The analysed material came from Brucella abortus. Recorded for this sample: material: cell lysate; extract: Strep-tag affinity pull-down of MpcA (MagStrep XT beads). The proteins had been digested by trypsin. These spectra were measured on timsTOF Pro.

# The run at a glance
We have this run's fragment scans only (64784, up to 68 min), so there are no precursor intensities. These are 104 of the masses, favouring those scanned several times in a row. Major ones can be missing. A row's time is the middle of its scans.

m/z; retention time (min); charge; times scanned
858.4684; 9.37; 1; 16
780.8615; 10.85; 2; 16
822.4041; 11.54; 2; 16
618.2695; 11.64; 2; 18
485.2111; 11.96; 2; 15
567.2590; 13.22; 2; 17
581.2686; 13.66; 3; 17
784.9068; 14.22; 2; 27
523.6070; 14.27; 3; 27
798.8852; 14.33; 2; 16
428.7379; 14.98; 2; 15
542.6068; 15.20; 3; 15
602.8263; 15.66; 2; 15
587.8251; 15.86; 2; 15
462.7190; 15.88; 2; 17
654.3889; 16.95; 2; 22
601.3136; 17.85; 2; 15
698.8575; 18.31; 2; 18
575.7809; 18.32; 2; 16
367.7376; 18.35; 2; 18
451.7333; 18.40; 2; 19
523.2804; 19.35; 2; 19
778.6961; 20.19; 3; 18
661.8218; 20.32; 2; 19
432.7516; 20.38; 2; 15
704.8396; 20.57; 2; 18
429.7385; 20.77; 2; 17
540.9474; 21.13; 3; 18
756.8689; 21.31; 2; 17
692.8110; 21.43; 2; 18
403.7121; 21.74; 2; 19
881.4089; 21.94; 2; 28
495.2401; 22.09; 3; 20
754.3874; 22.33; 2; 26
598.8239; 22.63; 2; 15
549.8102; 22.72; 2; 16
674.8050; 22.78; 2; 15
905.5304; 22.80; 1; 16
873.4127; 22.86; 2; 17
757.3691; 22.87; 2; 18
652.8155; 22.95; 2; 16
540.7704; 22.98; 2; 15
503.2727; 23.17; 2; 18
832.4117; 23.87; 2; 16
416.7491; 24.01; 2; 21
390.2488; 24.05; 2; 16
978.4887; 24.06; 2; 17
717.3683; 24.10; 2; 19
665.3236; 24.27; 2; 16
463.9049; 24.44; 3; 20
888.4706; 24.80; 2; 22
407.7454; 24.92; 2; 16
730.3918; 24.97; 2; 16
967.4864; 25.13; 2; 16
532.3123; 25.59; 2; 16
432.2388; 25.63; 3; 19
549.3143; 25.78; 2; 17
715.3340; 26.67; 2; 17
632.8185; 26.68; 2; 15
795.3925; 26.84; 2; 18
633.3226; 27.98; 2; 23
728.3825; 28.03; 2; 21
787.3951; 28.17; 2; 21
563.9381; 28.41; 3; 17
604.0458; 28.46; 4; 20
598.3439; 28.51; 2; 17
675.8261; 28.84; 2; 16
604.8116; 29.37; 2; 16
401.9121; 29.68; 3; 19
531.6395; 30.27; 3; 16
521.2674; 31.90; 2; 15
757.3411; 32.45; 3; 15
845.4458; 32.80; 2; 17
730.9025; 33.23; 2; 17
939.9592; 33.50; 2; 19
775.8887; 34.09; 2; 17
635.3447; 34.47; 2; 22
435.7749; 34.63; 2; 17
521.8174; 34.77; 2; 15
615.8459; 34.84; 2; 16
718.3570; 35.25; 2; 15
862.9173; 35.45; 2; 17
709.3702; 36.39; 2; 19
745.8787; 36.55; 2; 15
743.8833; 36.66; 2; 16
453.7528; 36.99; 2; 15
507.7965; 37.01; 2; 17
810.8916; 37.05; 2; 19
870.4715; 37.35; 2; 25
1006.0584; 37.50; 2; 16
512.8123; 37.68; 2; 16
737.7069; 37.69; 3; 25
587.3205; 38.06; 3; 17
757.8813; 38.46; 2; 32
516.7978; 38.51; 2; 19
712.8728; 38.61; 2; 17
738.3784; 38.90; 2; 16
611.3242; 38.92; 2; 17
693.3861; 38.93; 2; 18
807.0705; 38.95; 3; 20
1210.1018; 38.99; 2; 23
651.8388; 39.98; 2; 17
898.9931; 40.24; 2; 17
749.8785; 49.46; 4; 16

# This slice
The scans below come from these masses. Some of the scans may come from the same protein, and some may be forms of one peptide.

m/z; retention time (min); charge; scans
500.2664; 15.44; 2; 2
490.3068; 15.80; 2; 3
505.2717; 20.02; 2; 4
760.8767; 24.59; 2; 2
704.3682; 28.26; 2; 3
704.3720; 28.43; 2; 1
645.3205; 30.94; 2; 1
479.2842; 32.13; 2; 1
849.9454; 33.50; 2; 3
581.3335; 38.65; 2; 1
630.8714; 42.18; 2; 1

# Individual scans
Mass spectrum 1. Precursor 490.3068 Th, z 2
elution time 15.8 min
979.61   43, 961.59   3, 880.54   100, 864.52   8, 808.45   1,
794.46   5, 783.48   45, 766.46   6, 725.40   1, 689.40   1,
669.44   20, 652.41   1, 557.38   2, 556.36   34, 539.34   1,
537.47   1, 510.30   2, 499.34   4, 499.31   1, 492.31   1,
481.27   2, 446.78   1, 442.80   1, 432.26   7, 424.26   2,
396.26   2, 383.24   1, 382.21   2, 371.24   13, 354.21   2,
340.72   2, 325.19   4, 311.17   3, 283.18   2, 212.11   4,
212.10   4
Assignment: VPNLGKPVR (99%)
From: L,D-TPase catalytic domain-containing protein (BruAb1_1841, Q57B29)
Peak annotations: {"880.54": "y8", "783.48": "y7", "979.61": "parent", "556.36": "y5", "669.44": "y6", "371.24": "y3", "432.26": "y8-17^2+", "766.46": "y7-17", "499.34": "y4", "325.19": "PNL internal", "212.10": "PN internal", "311.17": "b3", "481.27": "b5", "510.30": "PNLGK internal", "424.26": "b4", "396.26": "a4", "354.21": "y3-17", "283.18": "a3", "382.21": "PNLG internal", "652.41": "y6-17", "689.40": "b7-17"}

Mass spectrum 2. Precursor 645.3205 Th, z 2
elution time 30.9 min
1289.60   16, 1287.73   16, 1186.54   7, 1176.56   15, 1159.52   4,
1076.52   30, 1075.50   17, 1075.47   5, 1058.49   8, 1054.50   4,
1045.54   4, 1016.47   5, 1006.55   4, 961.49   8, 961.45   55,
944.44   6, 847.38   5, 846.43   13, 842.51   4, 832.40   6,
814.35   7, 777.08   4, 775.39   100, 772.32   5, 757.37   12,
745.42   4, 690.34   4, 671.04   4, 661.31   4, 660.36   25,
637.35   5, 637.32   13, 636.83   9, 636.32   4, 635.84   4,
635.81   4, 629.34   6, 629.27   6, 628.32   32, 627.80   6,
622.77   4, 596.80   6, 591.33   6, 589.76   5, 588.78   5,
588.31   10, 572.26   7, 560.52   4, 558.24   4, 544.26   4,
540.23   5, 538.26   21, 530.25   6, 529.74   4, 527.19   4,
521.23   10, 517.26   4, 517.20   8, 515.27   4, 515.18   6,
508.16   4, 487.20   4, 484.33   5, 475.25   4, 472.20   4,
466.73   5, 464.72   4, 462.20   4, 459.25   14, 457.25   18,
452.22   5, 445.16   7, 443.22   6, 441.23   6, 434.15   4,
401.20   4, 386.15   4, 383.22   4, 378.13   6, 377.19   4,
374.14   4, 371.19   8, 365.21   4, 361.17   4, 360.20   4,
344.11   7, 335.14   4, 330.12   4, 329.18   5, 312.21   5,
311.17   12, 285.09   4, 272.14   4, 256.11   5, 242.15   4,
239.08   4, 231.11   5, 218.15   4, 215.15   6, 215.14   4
Assignment: LTNWDAEELAK (99%)
From: L,D-TPase catalytic domain-containing protein (BruAb1_1841, Q57B29)
Peak annotations: {"775.39": "y7", "961.45": "y8", "660.36": "y6", "538.26": "y9^2+", "1075.50": "y9", "1176.56": "y10", "311.17": "b3-18", "757.37": "y7-18", "517.20": "TNWD internal", "1058.49": "y9-17", "445.16": "DAEE internal", "944.44": "y8-17", "443.22": "AEEL internal", "329.18": "b3", "588.78": "y10^2+", "636.32": "parent-18^2+", "215.14": "b2", "515.27": "b4", "1159.52": "y10-17", "218.15": "y2", "529.74": "y9-17^2+", "1054.50": "b9-18", "487.20": "NWDA internal"}

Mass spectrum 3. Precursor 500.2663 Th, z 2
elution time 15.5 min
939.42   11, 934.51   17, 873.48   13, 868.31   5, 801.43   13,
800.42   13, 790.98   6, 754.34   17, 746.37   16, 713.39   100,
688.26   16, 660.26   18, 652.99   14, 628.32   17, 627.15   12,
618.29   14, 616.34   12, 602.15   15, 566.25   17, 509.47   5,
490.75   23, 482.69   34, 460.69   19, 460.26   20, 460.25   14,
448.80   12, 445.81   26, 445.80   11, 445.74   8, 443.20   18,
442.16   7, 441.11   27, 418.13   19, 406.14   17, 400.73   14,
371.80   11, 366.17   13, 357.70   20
Assignment: AGASPGVIDGR (90%)
From: L,D-TPase catalytic domain-containing protein (BruAb1_1841, Q57B29)
Peak annotations: {"713.39": "y7", "460.25": "y4", "366.17": "b5-18", "800.42": "y8", "801.43": "y8 isotope", "616.34": "y6"}

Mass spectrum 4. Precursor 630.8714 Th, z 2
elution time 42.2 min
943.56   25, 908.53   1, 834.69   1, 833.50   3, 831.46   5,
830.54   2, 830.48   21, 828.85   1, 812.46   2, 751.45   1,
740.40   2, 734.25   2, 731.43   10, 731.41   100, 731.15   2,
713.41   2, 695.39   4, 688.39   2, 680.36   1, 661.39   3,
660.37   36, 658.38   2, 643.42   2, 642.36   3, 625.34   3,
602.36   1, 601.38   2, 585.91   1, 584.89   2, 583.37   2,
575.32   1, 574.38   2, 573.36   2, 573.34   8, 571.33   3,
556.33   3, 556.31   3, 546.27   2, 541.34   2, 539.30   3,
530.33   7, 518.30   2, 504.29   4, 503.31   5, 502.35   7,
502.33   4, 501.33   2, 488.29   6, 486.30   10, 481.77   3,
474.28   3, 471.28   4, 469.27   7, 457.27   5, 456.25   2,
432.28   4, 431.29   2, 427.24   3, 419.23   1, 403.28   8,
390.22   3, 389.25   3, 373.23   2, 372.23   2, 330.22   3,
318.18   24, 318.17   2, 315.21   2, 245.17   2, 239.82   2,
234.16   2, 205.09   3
Assignment: GFLLVASSPLTR (99%)
From: Lipoyl synthase (lipA, Q57D15)
Peak annotations: {"731.41": "y7", "660.37": "y6", "943.56": "y9", "318.18": "b3", "830.48": "y8", "486.30": "y4", "573.34": "y5", "469.27": "y4-17", "530.33": "b5", "642.36": "y6-18", "205.09": "b2", "556.31": "y5-17", "389.25": "y3", "601.38": "b6", "583.37": "b6-18", "812.46": "y8-18", "713.41": "y7-18", "602.36": "y11^2+"}

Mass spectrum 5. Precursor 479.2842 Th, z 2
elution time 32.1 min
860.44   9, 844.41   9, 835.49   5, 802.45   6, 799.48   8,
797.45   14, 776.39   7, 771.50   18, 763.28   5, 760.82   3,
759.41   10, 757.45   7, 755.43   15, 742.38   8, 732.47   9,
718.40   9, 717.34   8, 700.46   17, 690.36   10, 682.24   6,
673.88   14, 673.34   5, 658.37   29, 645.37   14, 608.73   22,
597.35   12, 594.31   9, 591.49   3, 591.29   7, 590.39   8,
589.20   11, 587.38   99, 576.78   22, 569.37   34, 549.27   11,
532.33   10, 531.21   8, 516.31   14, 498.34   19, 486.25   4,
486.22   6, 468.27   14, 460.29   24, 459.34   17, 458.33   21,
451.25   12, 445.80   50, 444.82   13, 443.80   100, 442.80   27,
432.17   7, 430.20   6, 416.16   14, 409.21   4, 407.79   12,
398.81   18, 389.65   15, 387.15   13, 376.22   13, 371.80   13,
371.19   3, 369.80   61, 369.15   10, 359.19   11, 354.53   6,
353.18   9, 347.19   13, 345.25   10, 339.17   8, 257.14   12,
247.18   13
Assignment: EGALEIVVK (99%)
From: Lipoyl synthase (lipA, Q57D15)
Peak annotations: {"587.38": "y5", "569.37": "y5-18", "458.33": "y4", "771.50": "y7", "700.46": "y6", "345.25": "y3", "353.18": "b4-18", "371.19": "b4"}

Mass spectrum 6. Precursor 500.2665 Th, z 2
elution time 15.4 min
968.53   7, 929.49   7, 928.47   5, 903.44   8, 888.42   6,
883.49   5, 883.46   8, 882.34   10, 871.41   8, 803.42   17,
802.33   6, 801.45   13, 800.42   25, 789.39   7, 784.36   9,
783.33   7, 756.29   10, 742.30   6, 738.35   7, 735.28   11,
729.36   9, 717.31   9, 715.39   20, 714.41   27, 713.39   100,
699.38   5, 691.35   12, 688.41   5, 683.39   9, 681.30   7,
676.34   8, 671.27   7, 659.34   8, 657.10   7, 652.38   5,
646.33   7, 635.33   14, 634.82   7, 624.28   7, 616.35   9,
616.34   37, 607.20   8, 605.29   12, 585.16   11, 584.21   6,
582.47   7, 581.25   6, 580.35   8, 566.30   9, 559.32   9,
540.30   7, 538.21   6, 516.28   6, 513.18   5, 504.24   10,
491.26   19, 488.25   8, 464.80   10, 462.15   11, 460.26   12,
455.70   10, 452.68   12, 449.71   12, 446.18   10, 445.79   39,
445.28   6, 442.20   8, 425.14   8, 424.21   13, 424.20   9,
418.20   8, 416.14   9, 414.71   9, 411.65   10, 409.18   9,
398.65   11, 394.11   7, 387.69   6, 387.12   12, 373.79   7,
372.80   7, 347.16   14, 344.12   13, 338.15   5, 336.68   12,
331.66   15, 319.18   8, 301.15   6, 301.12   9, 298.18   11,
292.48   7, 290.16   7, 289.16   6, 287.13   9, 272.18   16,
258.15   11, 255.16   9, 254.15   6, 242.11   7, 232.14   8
Same precursor as scan 3 and at about the same time. Shared peaks include that scan's y4, y6, y7 and y8.
Assignment: AGASPGVIDGR (99%)
From: L,D-TPase catalytic domain-containing protein (BruAb1_1841, Q57B29)
Peak annotations: {"713.39": "y7", "616.34": "y6", "800.42": "y8", "491.26": "parent-18^2+", "347.16": "y3", "460.26": "y4", "287.13": "b4", "559.32": "y5", "232.14": "y2", "242.11": "SPG internal", "928.47": "y10"}

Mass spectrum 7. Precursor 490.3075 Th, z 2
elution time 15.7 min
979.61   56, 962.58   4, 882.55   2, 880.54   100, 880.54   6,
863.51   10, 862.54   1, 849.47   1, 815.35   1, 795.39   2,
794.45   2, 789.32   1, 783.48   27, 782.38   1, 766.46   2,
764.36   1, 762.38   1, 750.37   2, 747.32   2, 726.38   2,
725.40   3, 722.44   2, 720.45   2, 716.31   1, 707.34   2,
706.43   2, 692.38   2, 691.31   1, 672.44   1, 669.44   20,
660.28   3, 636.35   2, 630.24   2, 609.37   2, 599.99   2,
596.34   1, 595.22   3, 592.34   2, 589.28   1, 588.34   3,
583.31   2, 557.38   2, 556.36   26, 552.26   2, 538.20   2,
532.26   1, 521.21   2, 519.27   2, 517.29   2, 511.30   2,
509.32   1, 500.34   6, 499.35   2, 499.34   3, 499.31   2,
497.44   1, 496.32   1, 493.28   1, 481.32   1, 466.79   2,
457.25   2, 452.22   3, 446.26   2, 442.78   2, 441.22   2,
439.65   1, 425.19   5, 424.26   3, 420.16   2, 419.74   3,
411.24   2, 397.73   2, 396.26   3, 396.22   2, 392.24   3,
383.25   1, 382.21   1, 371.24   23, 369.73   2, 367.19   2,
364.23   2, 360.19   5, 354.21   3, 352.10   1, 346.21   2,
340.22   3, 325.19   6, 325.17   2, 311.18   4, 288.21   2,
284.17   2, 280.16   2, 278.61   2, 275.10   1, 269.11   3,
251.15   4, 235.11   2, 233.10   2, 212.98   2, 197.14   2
Same precursor as scan 1 and at about the same time. The peaks in common include scan 1's b3, b4, y3, y4, y5, y6, y7 and y8.
Assignment: VPNLGKPVR (99%)
From: L,D-TPase catalytic domain-containing protein (BruAb1_1841, Q57B29)
Peak annotations: {"979.61": "parent", "783.48": "y7", "556.36": "y5", "371.24": "y3", "669.44": "y6", "863.51": "y8-17", "880.54": "y8", "325.19": "PNL internal", "311.18": "b3", "396.26": "a4", "424.26": "b4", "499.34": "y4", "354.21": "y3-17", "392.24": "y7^2+", "609.37": "b6", "766.46": "y7-17", "706.43": "b7", "592.34": "b6-17", "382.21": "PNLG internal"}

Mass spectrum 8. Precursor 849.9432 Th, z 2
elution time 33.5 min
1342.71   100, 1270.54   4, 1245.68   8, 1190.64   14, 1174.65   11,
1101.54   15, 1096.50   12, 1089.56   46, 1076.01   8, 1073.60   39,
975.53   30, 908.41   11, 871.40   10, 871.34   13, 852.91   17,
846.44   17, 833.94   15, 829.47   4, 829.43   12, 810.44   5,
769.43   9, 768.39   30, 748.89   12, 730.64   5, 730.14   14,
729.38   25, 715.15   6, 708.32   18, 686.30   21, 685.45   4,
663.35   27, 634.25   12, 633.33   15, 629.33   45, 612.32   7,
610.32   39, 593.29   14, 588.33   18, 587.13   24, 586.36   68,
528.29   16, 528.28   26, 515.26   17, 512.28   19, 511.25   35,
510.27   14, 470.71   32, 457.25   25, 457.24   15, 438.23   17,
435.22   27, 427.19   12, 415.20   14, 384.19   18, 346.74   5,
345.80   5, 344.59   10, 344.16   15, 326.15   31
Assignment: EINPGVNFNQPGSVVK (90%)
From: L,D-TPase catalytic domain-containing protein (BruAb1_1841, Q57B29)
Peak annotations: {"1342.71": "y13", "586.36": "y6", "1089.56": "y10", "610.32": "b6", "511.25": "b5", "975.53": "y9", "663.35": "y13-17^2+", "515.26": "PGVNF internal", "593.29": "b6-17", "1096.50": "b10-17", "1245.68": "y12", "810.44": "y8-18"}

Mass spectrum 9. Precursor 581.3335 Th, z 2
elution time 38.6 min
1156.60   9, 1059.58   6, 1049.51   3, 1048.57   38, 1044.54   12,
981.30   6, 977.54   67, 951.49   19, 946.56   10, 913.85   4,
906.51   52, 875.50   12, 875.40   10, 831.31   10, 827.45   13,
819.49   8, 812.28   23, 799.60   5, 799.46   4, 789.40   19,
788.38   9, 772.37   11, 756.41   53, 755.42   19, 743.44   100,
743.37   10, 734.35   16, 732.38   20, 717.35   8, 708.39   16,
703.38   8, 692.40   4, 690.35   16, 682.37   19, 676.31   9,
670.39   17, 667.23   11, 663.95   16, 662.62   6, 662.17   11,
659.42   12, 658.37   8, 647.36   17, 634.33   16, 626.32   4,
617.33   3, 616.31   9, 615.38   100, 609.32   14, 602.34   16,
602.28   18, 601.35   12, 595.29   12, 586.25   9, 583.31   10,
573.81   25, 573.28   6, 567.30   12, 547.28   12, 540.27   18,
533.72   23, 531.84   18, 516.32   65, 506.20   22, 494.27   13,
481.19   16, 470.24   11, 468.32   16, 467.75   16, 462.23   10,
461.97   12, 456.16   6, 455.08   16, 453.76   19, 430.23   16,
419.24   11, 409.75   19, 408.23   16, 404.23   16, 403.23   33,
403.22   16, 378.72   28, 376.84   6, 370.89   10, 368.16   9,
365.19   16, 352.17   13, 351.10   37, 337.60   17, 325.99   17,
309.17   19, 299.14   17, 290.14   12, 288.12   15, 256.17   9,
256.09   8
Assignment: IAAYQVLLDR (99%)
From: L,D-TPase catalytic domain-containing protein (BruAb1_1841, Q57B29)
Peak annotations: {"615.38": "y5", "743.44": "y6", "977.54": "y8", "516.32": "y4", "906.51": "y7", "1048.57": "y9", "403.23": "y3", "453.76": "y7^2+", "290.14": "y2", "462.23": "AYQV internal", "256.17": "b3"}

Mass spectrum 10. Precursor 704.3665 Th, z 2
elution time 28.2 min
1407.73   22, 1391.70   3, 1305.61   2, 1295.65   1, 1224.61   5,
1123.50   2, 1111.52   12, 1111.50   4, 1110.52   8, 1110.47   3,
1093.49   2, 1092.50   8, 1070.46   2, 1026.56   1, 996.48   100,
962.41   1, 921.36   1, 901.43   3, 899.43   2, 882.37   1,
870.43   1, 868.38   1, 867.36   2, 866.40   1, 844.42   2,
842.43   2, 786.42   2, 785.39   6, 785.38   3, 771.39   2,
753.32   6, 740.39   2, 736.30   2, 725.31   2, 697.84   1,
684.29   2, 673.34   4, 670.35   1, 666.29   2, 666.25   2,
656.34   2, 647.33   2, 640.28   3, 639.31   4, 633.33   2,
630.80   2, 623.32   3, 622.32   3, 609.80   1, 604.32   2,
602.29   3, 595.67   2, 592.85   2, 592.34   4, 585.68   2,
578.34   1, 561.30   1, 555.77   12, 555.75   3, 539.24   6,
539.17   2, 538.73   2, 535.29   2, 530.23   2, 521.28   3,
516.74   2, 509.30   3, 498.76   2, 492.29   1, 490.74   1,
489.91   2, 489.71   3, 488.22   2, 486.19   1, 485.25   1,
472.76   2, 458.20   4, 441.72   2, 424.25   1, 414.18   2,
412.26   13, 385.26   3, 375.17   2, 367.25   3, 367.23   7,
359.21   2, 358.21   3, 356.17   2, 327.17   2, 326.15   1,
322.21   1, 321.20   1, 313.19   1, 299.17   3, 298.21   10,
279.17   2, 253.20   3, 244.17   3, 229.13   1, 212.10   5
Assignment: IAINPNYTYNPK (99%)
From: L,D-TPase catalytic domain-containing protein (BruAb1_1841, Q57B29)
Peak annotations: {"996.48": "y8", "1407.73": "parent", "412.26": "b4", "555.77": "y9^2+", "298.21": "b3", "1092.50": "y9-18", "1110.52": "y9", "753.32": "PNYTYN internal", "785.39": "y6", "639.31": "y11-17^2+", "358.21": "y3", "509.30": "b5", "622.32": "y5", "244.17": "y2", "521.28": "y4", "1093.49": "y9-17", "899.43": "y7", "786.42": "b7", "326.15": "NPN internal", "870.43": "b8-17"}

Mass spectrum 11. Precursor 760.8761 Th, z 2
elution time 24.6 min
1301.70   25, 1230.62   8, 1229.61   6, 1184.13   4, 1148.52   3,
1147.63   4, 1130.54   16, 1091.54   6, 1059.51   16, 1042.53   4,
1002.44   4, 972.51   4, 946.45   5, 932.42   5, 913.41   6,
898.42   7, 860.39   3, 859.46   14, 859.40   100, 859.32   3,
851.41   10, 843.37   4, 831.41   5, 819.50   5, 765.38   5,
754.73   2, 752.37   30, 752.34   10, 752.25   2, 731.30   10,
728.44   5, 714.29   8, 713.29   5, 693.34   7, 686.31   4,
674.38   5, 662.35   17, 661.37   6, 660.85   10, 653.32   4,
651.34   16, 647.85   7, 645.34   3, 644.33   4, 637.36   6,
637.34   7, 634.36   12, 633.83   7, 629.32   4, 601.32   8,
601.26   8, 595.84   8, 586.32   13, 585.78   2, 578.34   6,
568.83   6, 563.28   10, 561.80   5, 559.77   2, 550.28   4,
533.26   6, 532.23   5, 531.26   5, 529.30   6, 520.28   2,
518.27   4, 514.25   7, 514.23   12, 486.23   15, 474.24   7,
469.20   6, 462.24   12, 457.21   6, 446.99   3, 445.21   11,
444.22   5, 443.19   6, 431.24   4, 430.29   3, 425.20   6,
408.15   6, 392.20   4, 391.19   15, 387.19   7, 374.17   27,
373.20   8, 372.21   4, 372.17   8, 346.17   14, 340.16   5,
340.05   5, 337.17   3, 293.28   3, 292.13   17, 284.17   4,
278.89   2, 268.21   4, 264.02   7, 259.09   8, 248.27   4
Assignment: QYVASIPEDYAHK (99%)
From: L,D-TPase catalytic domain-containing protein (BruAb1_1841, Q57B29)
Peak annotations: {"859.40": "y7", "752.37": "parent-17^2+", "374.17": "b3-17", "292.13": "b2", "662.35": "b6", "1130.54": "y10", "1059.51": "y9", "391.19": "b3", "462.24": "b4", "445.21": "b4-17", "372.17": "YAH internal", "1229.61": "y11", "713.29": "PEDYAH internal", "531.26": "b5-18", "444.22": "b4-18", "644.33": "b6-18", "518.27": "y4", "284.17": "y2", "1148.52": "b10-18"}

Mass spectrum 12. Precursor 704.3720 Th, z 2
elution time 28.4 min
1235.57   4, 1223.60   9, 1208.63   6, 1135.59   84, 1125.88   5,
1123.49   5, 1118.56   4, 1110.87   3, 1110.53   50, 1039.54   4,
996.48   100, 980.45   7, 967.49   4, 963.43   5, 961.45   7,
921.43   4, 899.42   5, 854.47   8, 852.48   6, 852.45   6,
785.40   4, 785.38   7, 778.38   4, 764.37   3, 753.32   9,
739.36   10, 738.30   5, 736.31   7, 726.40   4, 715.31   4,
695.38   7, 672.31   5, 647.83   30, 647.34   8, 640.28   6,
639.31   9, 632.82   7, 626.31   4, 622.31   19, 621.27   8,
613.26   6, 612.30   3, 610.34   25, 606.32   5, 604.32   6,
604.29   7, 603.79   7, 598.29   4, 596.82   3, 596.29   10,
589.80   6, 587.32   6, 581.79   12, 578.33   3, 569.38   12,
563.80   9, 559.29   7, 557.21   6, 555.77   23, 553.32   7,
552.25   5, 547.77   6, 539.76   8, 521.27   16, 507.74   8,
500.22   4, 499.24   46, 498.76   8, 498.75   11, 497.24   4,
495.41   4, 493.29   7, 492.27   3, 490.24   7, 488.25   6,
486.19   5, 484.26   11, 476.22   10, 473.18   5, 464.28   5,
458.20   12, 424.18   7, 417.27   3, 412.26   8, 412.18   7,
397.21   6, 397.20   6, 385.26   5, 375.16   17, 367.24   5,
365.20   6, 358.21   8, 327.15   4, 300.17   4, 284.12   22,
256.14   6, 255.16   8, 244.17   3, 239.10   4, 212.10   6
Same precursor as scan 10 and at about the same time. Shared peaks include that scan's y3, y4, y5, y6, y7, y8, y9 and y9^2+.
Assignment: IAINPNYTYNPK (99%)
From: L,D-TPase catalytic domain-containing protein (BruAb1_1841, Q57B29)
Peak annotations: {"996.48": "y8", "1110.53": "y9", "647.83": "y11^2+", "555.77": "y9^2+", "622.31": "y5", "375.16": "PNY internal", "521.27": "y4", "498.75": "y8^2+", "753.32": "PNYTYN internal", "639.31": "y11-17^2+", "1223.60": "y10", "358.21": "y3", "412.26": "b4", "490.24": "y8-17^2+", "604.29": "y10-17^2+ isotope", "785.38": "y6", "603.79": "y10-17^2+", "604.32": "y5-18", "606.32": "b6-17", "899.42": "y7", "492.27": "b5-17", "612.30": "y10^2+", "244.17": "y2"}

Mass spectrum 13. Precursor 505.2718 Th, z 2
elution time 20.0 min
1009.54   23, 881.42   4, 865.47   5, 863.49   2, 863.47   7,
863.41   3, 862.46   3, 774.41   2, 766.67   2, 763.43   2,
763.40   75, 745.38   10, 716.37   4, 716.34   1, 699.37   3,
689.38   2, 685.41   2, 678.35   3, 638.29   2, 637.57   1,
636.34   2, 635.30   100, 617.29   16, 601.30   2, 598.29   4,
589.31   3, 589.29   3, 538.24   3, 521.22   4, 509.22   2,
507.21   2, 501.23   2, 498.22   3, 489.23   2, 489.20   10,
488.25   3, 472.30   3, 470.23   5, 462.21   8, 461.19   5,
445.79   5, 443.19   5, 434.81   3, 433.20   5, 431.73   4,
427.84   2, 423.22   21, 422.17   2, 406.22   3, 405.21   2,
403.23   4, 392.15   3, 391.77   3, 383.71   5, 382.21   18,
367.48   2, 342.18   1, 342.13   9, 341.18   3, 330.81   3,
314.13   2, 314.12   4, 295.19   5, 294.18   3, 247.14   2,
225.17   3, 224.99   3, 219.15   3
Assignment: FVKPDEFK (99%)
From: Lipoyl synthase (lipA, Q57D15)
Peak annotations: {"635.30": "y5", "763.40": "y6", "1009.54": "parent", "423.22": "y3", "382.21": "y6^2+", "617.29": "y5-18", "745.38": "y6-18", "489.20": "PDEF internal", "342.13": "PDE internal", "470.23": "KPDE internal", "431.73": "y7^2+", "521.22": "y4-17", "716.37": "b6", "219.15": "a2", "863.41": "b7", "538.24": "y4", "862.46": "y7", "294.18": "y2", "472.30": "b4", "341.18": "KPD internal", "247.14": "b2", "405.21": "y3-18"}

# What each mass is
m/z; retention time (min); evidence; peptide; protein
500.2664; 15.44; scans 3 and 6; AGASPGVIDGR; L,D-TPase catalytic domain-containing protein (Q57B29)
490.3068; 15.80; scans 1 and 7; VPNLGKPVR; L,D-TPase catalytic domain-containing protein (Q57B29)
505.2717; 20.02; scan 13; FVKPDEFK; lipA
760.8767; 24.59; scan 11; QYVASIPEDYAHK; L,D-TPase catalytic domain-containing protein (Q57B29)
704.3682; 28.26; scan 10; IAINPNYTYNPK; L,D-TPase catalytic domain-containing protein (Q57B29)
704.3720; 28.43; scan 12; IAINPNYTYNPK; L,D-TPase catalytic domain-containing protein (Q57B29)
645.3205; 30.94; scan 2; LTNWDAEELAK; L,D-TPase catalytic domain-containing protein (Q57B29)
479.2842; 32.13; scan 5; EGALEIVVK; lipA
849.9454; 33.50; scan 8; EINPGVNFNQPGSVVK; L,D-TPase catalytic domain-containing protein (Q57B29)
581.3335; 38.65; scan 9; IAAYQVLLDR; L,D-TPase catalytic domain-containing protein (Q57B29)
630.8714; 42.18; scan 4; GFLLVASSPLTR; lipA

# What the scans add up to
- Scans 1, 2, 3, 6, 7, 8, 9, 10, 11 and 12: 7 peptides of L,D-TPase catalytic domain-containing protein (BruAb1_1841, Q57B29). These scans cover residues 133-153, 206-218, 246-270, 319-330 and 386-396 of its 408 residues.
- Scans 4, 5 and 13: 3 peptides of Lipoyl synthase (lipA, Q57D15). These scans cover residues 168-176, 269-276 and 286-297 of its 322 residues.